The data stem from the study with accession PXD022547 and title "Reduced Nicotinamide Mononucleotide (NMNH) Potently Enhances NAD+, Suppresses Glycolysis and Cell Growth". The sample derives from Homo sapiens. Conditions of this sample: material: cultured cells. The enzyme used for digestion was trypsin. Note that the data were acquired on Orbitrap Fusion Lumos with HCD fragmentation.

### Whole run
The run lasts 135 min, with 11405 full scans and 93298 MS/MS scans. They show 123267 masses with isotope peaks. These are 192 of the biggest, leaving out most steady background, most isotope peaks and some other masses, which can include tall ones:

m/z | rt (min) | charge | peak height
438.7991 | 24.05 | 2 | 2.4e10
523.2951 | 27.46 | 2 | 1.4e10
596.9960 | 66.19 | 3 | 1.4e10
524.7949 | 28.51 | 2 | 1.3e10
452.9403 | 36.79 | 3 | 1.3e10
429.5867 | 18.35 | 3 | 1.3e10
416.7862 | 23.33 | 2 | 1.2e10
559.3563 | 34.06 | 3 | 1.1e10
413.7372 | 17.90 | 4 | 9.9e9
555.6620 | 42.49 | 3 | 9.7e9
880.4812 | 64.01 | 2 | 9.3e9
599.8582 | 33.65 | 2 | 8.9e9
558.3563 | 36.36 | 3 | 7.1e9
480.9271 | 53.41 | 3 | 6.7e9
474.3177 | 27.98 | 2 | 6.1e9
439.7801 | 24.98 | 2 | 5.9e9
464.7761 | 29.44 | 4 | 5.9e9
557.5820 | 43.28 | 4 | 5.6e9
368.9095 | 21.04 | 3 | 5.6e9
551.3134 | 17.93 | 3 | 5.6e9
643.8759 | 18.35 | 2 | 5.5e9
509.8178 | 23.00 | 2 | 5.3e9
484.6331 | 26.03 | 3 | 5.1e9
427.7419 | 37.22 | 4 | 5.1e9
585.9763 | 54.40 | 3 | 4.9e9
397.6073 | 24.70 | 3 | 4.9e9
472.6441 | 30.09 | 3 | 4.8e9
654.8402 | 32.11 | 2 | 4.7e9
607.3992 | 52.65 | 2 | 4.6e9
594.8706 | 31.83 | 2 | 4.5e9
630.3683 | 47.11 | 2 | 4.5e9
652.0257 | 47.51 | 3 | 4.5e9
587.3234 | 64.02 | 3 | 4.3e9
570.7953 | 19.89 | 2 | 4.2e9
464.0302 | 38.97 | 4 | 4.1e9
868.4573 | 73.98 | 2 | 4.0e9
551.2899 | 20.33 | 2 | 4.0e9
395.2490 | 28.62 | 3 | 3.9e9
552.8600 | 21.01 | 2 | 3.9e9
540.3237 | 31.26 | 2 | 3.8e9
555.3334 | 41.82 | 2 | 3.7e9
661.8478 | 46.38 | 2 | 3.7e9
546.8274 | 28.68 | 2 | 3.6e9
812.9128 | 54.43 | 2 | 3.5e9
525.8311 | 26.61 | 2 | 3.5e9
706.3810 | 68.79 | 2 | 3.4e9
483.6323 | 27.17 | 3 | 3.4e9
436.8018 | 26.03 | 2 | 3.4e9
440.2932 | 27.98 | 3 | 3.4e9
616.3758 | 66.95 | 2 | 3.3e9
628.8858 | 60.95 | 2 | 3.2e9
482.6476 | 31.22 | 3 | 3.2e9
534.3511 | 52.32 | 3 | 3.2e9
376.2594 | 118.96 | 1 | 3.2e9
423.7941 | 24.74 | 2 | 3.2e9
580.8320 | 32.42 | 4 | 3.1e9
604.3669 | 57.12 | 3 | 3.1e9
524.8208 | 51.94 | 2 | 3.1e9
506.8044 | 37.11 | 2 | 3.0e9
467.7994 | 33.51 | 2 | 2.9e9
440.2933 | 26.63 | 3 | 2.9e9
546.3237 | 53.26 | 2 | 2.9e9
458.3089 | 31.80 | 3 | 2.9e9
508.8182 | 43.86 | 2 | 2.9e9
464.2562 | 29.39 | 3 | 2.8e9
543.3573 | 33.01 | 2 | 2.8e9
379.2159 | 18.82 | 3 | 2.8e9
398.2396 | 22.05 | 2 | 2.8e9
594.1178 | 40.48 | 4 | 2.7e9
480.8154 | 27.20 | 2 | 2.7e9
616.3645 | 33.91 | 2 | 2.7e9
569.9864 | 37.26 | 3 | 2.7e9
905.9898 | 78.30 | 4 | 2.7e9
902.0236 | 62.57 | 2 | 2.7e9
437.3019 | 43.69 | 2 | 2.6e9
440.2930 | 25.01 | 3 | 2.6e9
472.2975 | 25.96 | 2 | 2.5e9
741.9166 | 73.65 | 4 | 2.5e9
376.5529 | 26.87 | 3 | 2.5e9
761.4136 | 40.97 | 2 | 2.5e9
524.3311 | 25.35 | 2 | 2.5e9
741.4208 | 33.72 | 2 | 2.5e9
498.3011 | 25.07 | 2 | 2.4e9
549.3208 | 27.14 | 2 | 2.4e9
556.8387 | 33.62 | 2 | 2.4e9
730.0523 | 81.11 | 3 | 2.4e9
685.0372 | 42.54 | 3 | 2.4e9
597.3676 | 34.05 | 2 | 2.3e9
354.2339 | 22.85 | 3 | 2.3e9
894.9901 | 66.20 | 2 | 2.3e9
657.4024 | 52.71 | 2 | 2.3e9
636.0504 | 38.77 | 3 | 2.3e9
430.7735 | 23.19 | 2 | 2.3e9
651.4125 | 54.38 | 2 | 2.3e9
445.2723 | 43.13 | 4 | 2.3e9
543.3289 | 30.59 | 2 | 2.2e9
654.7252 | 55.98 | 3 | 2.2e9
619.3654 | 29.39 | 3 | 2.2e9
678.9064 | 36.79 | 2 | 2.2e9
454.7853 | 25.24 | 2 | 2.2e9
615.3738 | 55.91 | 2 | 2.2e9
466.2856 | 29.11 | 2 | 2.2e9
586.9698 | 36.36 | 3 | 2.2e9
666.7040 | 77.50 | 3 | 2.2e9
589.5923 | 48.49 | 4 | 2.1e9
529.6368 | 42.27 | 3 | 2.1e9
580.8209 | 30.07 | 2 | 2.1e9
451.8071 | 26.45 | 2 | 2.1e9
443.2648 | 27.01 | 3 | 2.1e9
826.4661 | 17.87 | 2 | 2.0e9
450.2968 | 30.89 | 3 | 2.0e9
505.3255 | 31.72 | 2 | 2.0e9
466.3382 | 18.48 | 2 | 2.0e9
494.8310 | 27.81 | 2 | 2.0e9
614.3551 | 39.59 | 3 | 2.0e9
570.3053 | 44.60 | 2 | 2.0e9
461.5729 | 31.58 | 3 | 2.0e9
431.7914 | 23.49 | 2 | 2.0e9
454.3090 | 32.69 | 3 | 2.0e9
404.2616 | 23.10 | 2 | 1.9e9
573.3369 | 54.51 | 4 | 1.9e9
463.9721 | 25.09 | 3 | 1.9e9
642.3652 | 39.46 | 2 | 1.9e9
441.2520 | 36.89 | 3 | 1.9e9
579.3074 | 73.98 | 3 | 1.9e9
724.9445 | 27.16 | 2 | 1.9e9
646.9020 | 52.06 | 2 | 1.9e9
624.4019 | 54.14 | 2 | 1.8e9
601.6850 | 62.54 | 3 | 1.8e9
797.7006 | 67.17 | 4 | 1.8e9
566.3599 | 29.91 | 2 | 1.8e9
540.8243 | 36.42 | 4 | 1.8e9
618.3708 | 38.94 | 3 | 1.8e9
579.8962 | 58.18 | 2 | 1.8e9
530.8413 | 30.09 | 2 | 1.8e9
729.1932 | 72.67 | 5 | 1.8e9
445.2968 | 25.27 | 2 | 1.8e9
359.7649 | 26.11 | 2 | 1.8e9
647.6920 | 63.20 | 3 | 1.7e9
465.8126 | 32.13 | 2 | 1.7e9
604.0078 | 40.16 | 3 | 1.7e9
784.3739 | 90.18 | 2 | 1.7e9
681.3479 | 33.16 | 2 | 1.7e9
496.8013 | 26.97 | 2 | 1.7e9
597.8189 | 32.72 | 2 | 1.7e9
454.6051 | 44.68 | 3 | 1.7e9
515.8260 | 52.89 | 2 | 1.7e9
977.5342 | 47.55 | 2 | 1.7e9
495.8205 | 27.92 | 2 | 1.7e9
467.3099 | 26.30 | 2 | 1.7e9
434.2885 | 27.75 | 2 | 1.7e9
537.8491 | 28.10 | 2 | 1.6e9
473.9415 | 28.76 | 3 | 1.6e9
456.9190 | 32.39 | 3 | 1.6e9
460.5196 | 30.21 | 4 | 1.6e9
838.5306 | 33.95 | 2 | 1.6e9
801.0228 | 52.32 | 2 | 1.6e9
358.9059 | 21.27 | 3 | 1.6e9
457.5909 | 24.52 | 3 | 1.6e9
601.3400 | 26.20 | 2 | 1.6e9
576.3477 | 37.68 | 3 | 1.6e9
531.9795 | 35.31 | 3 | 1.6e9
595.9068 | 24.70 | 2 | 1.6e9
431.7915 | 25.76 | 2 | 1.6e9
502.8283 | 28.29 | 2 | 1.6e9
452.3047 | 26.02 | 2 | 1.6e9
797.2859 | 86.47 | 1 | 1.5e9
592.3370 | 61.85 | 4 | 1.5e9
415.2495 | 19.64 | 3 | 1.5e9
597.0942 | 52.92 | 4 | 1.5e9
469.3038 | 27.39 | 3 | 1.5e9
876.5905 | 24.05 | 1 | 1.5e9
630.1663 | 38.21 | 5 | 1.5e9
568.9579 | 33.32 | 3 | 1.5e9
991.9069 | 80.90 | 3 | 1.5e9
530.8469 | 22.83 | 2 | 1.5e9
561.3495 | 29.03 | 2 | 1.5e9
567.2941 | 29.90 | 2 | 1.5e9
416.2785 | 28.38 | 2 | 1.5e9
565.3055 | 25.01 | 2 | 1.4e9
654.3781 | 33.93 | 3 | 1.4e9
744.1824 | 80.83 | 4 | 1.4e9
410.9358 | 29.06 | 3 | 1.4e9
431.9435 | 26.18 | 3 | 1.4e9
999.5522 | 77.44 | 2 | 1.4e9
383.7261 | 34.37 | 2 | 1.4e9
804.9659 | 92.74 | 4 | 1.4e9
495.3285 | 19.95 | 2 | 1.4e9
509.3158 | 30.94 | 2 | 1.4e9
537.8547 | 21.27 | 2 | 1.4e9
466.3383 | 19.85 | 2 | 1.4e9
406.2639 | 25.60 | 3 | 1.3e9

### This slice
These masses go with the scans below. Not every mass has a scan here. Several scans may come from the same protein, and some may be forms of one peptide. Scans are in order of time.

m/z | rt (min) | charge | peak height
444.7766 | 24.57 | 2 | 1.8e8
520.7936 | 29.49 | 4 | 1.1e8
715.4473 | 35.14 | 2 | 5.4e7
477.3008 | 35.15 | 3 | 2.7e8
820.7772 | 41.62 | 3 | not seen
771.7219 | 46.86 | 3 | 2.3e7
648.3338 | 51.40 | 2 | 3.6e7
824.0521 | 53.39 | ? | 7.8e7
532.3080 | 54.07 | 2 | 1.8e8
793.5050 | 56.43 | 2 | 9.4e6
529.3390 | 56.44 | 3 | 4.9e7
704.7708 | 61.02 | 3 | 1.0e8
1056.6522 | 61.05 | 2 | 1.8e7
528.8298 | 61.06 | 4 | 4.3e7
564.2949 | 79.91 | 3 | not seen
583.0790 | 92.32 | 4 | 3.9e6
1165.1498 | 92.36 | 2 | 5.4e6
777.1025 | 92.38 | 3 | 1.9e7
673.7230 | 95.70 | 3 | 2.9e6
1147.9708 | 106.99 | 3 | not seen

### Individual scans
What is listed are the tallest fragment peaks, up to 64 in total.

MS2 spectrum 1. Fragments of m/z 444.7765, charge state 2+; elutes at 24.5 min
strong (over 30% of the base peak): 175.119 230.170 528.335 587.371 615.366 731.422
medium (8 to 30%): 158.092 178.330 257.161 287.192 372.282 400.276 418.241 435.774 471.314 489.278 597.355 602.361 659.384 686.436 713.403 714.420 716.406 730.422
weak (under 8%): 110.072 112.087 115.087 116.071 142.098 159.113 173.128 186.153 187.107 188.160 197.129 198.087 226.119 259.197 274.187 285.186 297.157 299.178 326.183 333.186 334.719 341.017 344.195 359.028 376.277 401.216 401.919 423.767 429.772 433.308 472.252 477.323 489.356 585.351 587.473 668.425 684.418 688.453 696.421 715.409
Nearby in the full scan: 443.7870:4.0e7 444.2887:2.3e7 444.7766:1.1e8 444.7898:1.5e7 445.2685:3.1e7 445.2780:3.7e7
ID: (+229.16)-GLAGSVR
Posterior probability: 0.99
Peaks accounted for: 112.087 is immonium R-NH3, 158.092 is y1-NH3, 159.113 is int SV-CO, 175.119 is y1, 187.107 is int SV, 230.170 is cleaved tag, 257.161 is y2-NH3, 259.197 is a1, 274.187 is y2, 287.192 is b1, 344.195 is y3-NH3, 372.282 is a2, 400.276 is b2, 401.216 is y4-NH3, 418.241 is y4, 435.774 is parent-H2O²⁺, 471.314 is b3, 472.252 is y5-NH3, 489.278 is y5, 528.335 is b4, 587.371 is a5, 597.355 is b5-H2O, 602.361 is y6, 615.366 is b5, 696.421 is b6-H2O

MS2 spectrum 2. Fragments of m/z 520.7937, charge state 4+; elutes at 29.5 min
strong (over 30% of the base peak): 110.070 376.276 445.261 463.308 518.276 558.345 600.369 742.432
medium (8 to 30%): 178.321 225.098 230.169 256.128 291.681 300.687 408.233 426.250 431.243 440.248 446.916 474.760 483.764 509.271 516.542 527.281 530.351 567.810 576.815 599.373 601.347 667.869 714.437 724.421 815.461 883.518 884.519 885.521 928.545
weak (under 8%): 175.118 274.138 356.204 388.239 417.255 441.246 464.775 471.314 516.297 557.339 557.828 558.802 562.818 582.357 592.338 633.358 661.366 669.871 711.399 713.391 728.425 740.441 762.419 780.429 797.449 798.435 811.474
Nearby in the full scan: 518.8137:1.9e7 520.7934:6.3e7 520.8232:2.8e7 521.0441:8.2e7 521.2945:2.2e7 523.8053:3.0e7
ID: (+229.16)-SAGLPSHSSVISQHSK(+229.16)
Posterior probability: 0.99
Peaks accounted for: 110.070 is immonium H, 225.098 is int SH, 230.169 is cleaved tag, 256.128 is int SSV-H2O, 274.138 is int SSV, 291.681 is y3-H2O²⁺, 300.687 is y3²⁺, 356.204 is y4-NH3²⁺, 376.276 is y1, 388.239 is b2, 408.233 is y5²⁺, 431.243 is b7-H2O²⁺, 440.248 is b7²⁺, 445.261 is b3, 446.916 is y10³⁺, 463.308 is y2, 464.775 is y6²⁺, 474.760 is b8-H2O²⁺, 483.764 is b8²⁺, 516.297 is parent-H2O⁴⁺, 516.542 is parent-NH3⁴⁺, 518.276 is b9-H2O²⁺, 527.281 is b9²⁺, 530.351 is a4, 557.828 is y8²⁺, 558.345 is b4, 567.810 is b10-H2O²⁺, 576.815 is b10²⁺, 582.357 is y3-H2O, 592.338 is y9-H2O²⁺, 600.369 is y3, 601.347 is y9²⁺, 633.358 is b11²⁺, 667.869 is b12-H2O²⁺, 669.871 is y10²⁺, 711.399 is y4-NH3, 713.391 is y11²⁺, 714.437 is a6, 724.421 is b6-H2O, 728.425 is y4, 742.432 is b6, 797.449 is y5-H2O, 798.435 is y5-NH3, 815.461 is y5, 928.545 is y6

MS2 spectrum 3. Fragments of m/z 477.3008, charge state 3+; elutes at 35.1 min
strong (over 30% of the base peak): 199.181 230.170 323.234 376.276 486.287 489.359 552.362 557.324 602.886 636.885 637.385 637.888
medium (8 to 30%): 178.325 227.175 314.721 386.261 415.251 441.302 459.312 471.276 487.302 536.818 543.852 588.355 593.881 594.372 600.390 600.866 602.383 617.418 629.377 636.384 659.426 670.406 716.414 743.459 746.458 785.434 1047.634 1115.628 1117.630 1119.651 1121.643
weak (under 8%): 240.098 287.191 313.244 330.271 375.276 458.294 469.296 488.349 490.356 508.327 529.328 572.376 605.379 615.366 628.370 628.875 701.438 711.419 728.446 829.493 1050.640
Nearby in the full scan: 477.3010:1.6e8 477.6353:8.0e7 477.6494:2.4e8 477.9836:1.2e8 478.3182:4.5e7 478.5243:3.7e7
ID: (+229.16)-GQAALDRLK(+229.16)
Posterior probability: 0.99
Peaks accounted for: 230.170 is cleaved tag, 287.191 is b1, 314.721 is y3-NH3²⁺, 323.234 is y3²⁺, 376.276 is y1, 415.251 is b2, 458.294 is a3, 471.276 is b7²⁺, 486.287 is b3, 489.359 is y2, 508.327 is y7²⁺, 529.328 is a4, 557.324 is b4, 670.406 is b5, 743.459 is y4-NH3, 785.434 is b6

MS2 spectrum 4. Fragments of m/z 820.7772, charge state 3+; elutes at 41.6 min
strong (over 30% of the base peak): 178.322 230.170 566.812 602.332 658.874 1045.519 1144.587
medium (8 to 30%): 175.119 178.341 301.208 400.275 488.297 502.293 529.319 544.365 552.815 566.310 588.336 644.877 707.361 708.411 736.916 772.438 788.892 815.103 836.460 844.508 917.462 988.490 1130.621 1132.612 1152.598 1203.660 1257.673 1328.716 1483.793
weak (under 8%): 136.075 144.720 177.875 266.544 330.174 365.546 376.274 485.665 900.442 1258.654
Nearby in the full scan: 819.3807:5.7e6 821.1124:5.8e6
ID: (+229.16)-K(+229.16)QQC(+57.02)EAIVGAQC(+57.02)GNAVLR
Posterior probability: 0.99
Peaks accounted for: 175.119 is y1, 230.170 is cleaved tag, 502.293 is b4²⁺, 566.812 is b5²⁺, 602.332 is b6²⁺, 658.874 is b7²⁺, 708.411 is b8²⁺, 736.916 is b9²⁺, 772.438 is b10²⁺, 815.103 is parent-NH3³⁺, 836.460 is b11²⁺, 900.442 is y8-NH3, 917.462 is y8, 988.490 is y9, 1045.519 is y10, 1132.612 is b5, 1144.587 is y11, 1203.660 is b6, 1257.673 is y12, 1328.716 is y13

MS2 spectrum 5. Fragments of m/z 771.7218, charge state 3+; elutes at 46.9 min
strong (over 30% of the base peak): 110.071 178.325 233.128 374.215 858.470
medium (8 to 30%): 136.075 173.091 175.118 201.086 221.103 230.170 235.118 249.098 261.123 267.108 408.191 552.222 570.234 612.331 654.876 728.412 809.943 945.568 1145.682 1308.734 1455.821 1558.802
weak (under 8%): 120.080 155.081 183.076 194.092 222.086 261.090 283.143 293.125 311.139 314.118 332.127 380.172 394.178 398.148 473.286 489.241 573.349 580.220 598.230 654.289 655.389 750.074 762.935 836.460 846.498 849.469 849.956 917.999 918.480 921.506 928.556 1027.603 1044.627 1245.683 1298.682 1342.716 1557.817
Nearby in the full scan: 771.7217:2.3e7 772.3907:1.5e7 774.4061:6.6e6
ID: EAMEHPYFYTVVK(+229.16)DQAR
Posterior probability: 0.99
Peaks accounted for: 110.071 is immonium H, 120.080 is immonium F, 136.075 is immonium Y, 173.091 is a2, 175.118 is y1, 183.076 is b2-H2O, 201.086 is b2, 230.170 is cleaved tag, 233.128 is int PY-CO, 235.118 is int HP, 249.098 is int EH-H2O, 261.090 is int ME, 261.123 is int PY, 267.108 is int EH, 283.143 is int YF-CO, 311.139 is int YF, 314.118 is b3-H2O, 332.127 is b3, 374.215 is y3, 398.148 is int MEH, 408.191 is int PYF, 473.286 is y6²⁺, 489.241 is y4, 570.234 is a5, 573.349 is y8²⁺, 580.220 is b5-H2O, 598.230 is b5, 654.876 is y9²⁺, 728.412 is y10²⁺, 809.943 is y11²⁺, 846.498 is y5, 849.469 is y12-H2O²⁺, 849.956 is y12-NH3²⁺, 858.470 is y12²⁺, 917.999 is y13-H2O²⁺, 918.480 is y13-NH3²⁺, 945.568 is y6, 1027.603 is y7-NH3, 1044.627 is y7, 1145.682 is y8, 1308.734 is y9, 1455.821 is y10

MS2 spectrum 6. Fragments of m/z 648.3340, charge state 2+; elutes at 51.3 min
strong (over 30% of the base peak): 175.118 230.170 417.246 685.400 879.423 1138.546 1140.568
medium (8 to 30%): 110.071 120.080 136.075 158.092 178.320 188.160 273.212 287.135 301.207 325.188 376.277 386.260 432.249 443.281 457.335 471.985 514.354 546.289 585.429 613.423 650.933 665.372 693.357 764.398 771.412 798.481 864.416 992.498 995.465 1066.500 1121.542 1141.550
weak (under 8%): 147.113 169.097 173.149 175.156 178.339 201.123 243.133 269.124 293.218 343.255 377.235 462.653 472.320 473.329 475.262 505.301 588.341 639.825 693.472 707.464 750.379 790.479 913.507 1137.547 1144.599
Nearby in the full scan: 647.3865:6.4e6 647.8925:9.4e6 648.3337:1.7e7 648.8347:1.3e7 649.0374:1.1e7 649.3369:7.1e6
ID: (+229.16)-AMNFADIER
Posterior probability: 0.99
Peaks accounted for: 120.080 is immonium F, 158.092 is y1-NH3, 175.118 is y1, 230.170 is cleaved tag, 243.133 is int IE, 273.212 is a1, 287.135 is y2-NH3, 301.207 is b1, 417.246 is y3, 432.249 is b2, 546.289 is b3, 639.825 is parent-NH3²⁺, 693.357 is b4, 750.379 is y6, 764.398 is b5, 864.416 is y7, 879.423 is b6, 992.498 is b7, 995.465 is y8, 1121.542 is b8

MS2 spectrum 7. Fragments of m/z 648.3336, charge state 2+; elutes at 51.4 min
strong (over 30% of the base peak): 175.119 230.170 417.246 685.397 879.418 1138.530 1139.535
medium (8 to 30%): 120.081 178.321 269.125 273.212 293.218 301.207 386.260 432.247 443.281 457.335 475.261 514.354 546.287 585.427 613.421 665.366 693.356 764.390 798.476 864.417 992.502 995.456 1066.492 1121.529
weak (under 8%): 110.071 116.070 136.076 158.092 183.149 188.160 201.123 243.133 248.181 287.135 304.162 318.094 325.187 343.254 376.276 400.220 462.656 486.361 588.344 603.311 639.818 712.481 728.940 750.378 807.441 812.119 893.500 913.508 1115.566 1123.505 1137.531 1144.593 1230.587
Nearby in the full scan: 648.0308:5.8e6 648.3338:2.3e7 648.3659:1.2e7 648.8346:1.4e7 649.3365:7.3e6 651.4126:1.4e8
Same precursor as scan 6 and at about the same time. The peaks in common include that scan's b6, b7, b8, y1, y3, y6, y7 and y8.
ID: (+229.16)-AMNFADIER
Posterior probability: 0.99
Peaks accounted for: 120.081 is immonium F, 158.092 is y1-NH3, 175.119 is y1, 230.170 is cleaved tag, 243.133 is int IE, 273.212 is a1, 287.135 is y2-NH3, 301.207 is b1, 304.162 is y2, 400.220 is y3-NH3, 417.246 is y3, 432.247 is b2, 546.287 is b3, 603.311 is y5, 639.818 is parent-NH3²⁺, 665.366 is a4, 693.356 is b4, 750.378 is y6, 764.390 is b5, 864.417 is y7, 879.418 is b6, 992.502 is b7, 995.456 is y8, 1121.529 is b8

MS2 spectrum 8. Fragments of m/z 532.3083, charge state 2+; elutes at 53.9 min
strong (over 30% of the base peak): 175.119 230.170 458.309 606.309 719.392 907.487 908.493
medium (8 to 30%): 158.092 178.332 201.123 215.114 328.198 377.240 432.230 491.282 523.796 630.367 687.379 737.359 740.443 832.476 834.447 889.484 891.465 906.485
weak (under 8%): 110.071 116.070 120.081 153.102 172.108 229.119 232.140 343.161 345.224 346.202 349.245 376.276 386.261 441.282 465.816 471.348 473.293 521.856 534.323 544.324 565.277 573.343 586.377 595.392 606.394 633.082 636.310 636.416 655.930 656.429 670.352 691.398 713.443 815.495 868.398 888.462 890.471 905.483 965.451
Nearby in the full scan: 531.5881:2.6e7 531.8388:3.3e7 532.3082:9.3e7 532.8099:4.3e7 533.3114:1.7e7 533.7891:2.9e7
ID: (+229.16)-FNDILGR
Posterior probability: 0.99
Peaks accounted for: 120.081 is immonium F, 158.092 is y1-NH3, 175.119 is y1, 201.123 is int DI-CO, 215.114 is y2-NH3, 229.119 is int DI, 230.170 is cleaved tag, 232.140 is y2, 328.198 is y3-NH3, 343.161 is int NDI, 345.224 is y3, 349.245 is a1, 377.240 is b1, 441.282 is y4-NH3, 458.309 is y4, 491.282 is b2, 523.796 is parent-NH3²⁺, 606.309 is b3, 670.352 is y6-NH3, 687.379 is y6, 691.398 is a4, 719.392 is b4, 832.476 is b5

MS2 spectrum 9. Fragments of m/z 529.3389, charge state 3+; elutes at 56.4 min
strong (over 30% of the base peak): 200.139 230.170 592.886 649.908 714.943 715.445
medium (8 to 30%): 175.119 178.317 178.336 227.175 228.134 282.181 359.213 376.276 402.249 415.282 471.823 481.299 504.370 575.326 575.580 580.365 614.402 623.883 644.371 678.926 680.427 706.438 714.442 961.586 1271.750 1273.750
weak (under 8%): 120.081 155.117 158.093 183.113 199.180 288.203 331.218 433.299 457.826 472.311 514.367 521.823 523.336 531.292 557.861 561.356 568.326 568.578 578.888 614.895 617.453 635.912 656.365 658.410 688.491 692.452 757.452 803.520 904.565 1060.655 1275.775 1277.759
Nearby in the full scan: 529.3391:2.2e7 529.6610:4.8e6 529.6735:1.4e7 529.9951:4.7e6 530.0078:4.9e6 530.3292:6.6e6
ID: (+229.16)-EIK(+229.16)ILENLR
Posterior probability: 0.99
Peaks accounted for: 158.093 is y1-NH3, 175.119 is y1, 230.170 is cleaved tag, 288.203 is y2, 331.218 is a1, 359.213 is b1, 402.249 is y3, 415.282 is b3²⁺, 471.823 is b4²⁺, 523.336 is parent-H2O³⁺, 531.292 is y4, 557.861 is y7²⁺, 592.886 is b6²⁺, 614.402 is y8²⁺, 644.371 is y5, 649.908 is b7²⁺, 757.452 is y6

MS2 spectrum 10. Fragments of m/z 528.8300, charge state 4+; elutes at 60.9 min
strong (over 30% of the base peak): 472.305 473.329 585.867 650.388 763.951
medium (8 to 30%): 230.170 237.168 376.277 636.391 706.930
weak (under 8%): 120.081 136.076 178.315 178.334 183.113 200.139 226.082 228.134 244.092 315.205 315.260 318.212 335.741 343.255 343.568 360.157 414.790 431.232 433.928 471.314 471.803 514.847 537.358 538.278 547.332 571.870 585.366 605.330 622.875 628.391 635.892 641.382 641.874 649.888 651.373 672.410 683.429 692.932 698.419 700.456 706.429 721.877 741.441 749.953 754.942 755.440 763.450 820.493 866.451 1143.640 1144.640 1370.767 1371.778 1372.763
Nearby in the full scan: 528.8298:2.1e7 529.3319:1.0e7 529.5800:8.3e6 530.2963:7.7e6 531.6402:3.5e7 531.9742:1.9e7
ID: (+229.16)-IQK(+229.16)DINELNLPK(+229.16)
Posterior probability: 0.99
Peaks accounted for: 200.139 is int IN-CO, 226.082 is int NE-H2O, 228.134 is int IN, 230.170 is cleaved tag, 237.168 is y2²⁺, 244.092 is int NE, 315.260 is a1, 343.255 is b1, 376.277 is y1, 414.790 is b3²⁺, 471.314 is b2, 472.305 is b4²⁺, 473.329 is y2, 585.867 is b6²⁺, 641.382 is b7-H2O²⁺, 641.874 is b7-NH3²⁺, 650.388 is b7²⁺, 683.429 is y4-NH3, 698.419 is b8-NH3²⁺, 700.456 is y4, 706.930 is b8²⁺, 754.942 is b9-H2O²⁺, 755.440 is b9-NH3²⁺, 763.951 is b9²⁺, 820.493 is b10²⁺

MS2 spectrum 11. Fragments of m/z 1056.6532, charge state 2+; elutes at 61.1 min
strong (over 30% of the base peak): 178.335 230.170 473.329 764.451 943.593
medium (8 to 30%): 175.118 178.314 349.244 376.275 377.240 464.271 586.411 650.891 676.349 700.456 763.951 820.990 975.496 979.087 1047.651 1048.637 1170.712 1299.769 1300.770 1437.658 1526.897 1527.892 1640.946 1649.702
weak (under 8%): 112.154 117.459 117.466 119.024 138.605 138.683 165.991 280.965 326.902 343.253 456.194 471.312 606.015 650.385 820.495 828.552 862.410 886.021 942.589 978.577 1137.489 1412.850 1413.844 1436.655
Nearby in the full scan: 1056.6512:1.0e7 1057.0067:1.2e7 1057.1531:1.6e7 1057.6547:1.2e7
The same neutral mass as scan 10, in a different charge state and at about the same time. The peaks in common include that scan's b1, b2, b7²⁺, b9²⁺, b10²⁺, y1, y2 and y4.
ID: (+229.16)-IQK(+229.16)DINELNLPK(+229.16)
Posterior probability: 0.99
Peaks accounted for: 230.170 is cleaved tag, 343.253 is b1, 376.275 is y1, 471.312 is b2, 473.329 is y2, 586.411 is y3, 650.385 is b7²⁺, 650.891 is b7²⁺+i, 700.456 is y4, 763.951 is b9²⁺, 820.495 is b10²⁺, 942.589 is y6, 943.593 is b4, 1047.651 is parent-H2O²⁺, 1170.712 is b6, 1299.769 is b7, 1300.770 is b7+i, 1412.850 is b8, 1413.844 is b8+i, 1526.897 is b9, 1527.892 is b9+i

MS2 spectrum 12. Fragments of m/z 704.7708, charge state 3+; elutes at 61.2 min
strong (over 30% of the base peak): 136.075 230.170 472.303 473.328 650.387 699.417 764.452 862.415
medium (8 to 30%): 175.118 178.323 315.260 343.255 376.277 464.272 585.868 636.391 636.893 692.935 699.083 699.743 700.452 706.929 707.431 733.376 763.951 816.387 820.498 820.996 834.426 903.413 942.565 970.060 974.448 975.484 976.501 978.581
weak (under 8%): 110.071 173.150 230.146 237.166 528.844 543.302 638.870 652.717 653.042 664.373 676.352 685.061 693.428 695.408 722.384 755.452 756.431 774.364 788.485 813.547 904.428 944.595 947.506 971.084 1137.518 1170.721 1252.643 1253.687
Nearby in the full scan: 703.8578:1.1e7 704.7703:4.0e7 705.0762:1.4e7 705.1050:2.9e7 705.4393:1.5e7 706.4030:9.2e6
Same neutral mass as scan 10, at another charge and at about the same time. The peaks in common include scan 10's b7²⁺, b8²⁺, b9²⁺, b10²⁺, y1, y2, y2²⁺ and y4.
ID: (+229.16)-IQK(+229.16)DINELNLPK(+229.16)
Posterior probability: 0.99
Peaks accounted for: 230.170 is cleaved tag, 237.166 is y2²⁺, 315.260 is a1, 343.255 is b1, 376.277 is y1, 472.303 is b4²⁺, 473.328 is y2, 528.844 is b5²⁺, 585.868 is b6²⁺, 650.387 is b7²⁺, 700.452 is y4, 706.929 is b8²⁺, 707.431 is b8²⁺+i, 763.951 is b9²⁺, 764.452 is b9²⁺+i, 813.547 is y5, 820.498 is b10²⁺, 1170.721 is b6

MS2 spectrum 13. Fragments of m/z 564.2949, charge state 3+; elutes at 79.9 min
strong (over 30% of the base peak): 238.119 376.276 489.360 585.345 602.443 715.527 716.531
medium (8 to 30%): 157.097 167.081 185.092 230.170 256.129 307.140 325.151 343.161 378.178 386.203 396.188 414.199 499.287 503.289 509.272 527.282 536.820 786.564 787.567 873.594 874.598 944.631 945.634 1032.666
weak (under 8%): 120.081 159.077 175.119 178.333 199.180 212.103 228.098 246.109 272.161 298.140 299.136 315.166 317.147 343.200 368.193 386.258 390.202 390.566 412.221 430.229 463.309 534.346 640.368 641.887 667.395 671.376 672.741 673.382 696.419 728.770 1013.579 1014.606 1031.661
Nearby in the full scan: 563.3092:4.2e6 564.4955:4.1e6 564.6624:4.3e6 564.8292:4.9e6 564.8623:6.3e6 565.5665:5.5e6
ID: unassigned

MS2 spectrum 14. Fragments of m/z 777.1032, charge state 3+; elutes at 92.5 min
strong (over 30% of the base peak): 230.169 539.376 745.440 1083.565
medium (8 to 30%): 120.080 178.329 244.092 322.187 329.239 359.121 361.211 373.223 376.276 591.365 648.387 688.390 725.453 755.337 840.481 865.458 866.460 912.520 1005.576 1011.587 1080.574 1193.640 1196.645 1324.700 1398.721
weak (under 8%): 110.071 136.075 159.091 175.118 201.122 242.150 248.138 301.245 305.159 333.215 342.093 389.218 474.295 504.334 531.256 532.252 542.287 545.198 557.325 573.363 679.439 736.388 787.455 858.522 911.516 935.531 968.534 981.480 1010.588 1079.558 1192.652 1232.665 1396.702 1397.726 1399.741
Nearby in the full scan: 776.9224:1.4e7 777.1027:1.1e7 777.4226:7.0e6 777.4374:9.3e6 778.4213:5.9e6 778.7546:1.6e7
ID: (+229.16)-VPIWDQDIQFLPGSQK(+229.16)
Posterior probability: 0.99
Peaks accounted for: 120.080 is immonium F, 159.091 is immonium W, 230.169 is cleaved tag, 242.150 is int IQ, 244.092 is int DQ, 301.245 is a1, 329.239 is b1, 359.121 is int DQD, 373.223 is y5²⁺, 376.276 is y1, 389.218 is int IQF, 504.334 is y2, 539.376 is b3, 545.198 is int WDQD, 591.365 is y3, 648.387 is y4, 725.453 is b4, 745.440 is y5, 755.337 is int PIWDQD, 840.481 is b5, 858.522 is y6, 968.534 is b6, 1083.565 is b7, 1196.645 is b8, 1324.700 is b9

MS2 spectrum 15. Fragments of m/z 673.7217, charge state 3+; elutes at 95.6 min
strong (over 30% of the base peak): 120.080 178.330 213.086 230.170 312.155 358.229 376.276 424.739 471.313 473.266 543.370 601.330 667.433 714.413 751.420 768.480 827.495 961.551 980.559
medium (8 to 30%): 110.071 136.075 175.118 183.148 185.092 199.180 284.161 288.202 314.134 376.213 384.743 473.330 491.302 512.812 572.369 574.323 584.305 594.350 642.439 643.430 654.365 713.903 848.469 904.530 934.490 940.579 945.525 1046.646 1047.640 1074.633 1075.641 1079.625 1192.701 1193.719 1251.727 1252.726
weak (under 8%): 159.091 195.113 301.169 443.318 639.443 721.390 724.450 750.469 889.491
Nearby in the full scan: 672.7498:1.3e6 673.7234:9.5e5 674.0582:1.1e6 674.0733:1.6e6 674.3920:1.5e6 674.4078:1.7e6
ID: (+229.16)-LK(+72.02)VFDGIPPPYDK(+229.16)
Posterior probability: 0.75
Peaks accounted for: 120.080 is immonium F, 136.075 is immonium Y, 230.170 is cleaved tag, 376.213 is y4²⁺, 376.276 is y1, 424.739 is y5²⁺, 473.266 is y6²⁺, 491.302 is y2, 543.370 is b2, 642.439 is b3, 654.365 is y3, 751.420 is y4, 848.469 is y5, 904.530 is b5, 945.525 is y6, 961.551 is b6, 1046.646 is a7, 1047.640 is a7+i, 1074.633 is b7, 1075.641 is b7+i, 1251.727 is b9-NH3, 1252.726 is b9-NH3+i

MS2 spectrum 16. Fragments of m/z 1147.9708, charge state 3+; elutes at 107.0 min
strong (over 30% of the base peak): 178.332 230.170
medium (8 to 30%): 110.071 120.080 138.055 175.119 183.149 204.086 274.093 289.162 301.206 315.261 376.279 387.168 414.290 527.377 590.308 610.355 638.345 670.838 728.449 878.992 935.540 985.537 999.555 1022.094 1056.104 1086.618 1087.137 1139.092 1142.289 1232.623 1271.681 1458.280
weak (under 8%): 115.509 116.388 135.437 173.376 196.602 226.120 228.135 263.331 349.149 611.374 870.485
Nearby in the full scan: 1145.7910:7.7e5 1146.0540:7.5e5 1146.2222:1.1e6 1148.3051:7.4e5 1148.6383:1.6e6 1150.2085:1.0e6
ID: (+229.16)-ALINSQELGDEK(+229.16)IQIVTQMLELVENR
Posterior probability: 0.99
Peaks accounted for: 175.119 is y1, 228.135 is int IN, 230.170 is cleaved tag, 289.162 is y2, 301.206 is b1, 414.290 is b2, 527.377 is b3, 728.449 is b5, 870.485 is b12-NH3²⁺, 878.992 is b12²⁺, 935.540 is b13²⁺, 985.537 is b7, 999.555 is b14²⁺, 1022.094 is y15²⁺, 1056.104 is b15²⁺, 1086.618 is y16²⁺, 1142.289 is parent-NH3³⁺, 1232.623 is y10, 1458.280 is y23²⁺

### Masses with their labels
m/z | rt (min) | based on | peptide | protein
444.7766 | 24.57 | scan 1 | (+229.16)-GLAGSVR | WDR74 (or a close relative)
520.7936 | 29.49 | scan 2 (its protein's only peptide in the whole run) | (+229.16)-SAGLPSHSSVISQHSK(+229.16) | KGD4 (rests on one peptide)
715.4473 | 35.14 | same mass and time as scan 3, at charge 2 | (+229.16)-GQAALDRLK(+229.16) | RPL13A
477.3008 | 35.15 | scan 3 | (+229.16)-GQAALDRLK(+229.16) | RPL13A
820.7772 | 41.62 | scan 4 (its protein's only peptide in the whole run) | (+229.16)-K(+229.16)QQC(+57.02)EAIVGAQC(+57.02)GNAVLR | NSUN6 (rests on one peptide)
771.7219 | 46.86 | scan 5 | EAMEHPYFYTVVK(+229.16)DQAR | CSNK2A1 (or a close relative)
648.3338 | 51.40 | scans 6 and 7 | (+229.16)-AMNFADIER | DLST
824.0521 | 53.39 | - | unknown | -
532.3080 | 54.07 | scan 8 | (+229.16)-FNDILGR | CSNK2A1 (or a close relative)
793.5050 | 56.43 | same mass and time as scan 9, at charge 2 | (+229.16)-EIK(+229.16)ILENLR | CSNK2A1 (or a close relative)
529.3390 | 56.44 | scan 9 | (+229.16)-EIK(+229.16)ILENLR | CSNK2A1 (or a close relative)
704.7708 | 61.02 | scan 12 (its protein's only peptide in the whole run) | (+229.16)-IQK(+229.16)DINELNLPK(+229.16) | UBE2M (rests on one peptide)
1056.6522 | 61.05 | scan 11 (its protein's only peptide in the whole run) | (+229.16)-IQK(+229.16)DINELNLPK(+229.16) | UBE2M (rests on one peptide)
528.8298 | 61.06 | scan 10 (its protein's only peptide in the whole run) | (+229.16)-IQK(+229.16)DINELNLPK(+229.16) | UBE2M (rests on one peptide)
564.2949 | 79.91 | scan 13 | unknown | -
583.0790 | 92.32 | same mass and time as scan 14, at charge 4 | (+229.16)-VPIWDQDIQFLPGSQK(+229.16) | WDR74
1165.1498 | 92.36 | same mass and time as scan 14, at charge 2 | (+229.16)-VPIWDQDIQFLPGSQK(+229.16) | WDR74
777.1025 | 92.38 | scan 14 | (+229.16)-VPIWDQDIQFLPGSQK(+229.16) | WDR74
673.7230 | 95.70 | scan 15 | (+229.16)-LK(+72.02)VFDGIPPPYDK(+229.16) (uncertain) | RPL13A (or a close relative), if the peptide is right
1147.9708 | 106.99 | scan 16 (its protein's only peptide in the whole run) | (+229.16)-ALINSQELGDEK(+229.16)IQIVTQMLELVENR | ING2 (rests on one peptide)

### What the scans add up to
- Scans 1 and 14: 2 peptides of WD repeat-containing protein 74 (WDR74, Q6RFH5). These scans cover residues 182-197 and 267-273 of its 385 residues. 1 of the peptides could also come from a close relative.
- Scans 5, 8 and 9: 3 peptides of Casein kinase II subunit alpha (CSNK2A1, P68400). These scans cover residues 81-89, 269-275 and 317-333 of its 391 residues. Each could also come from a close relative.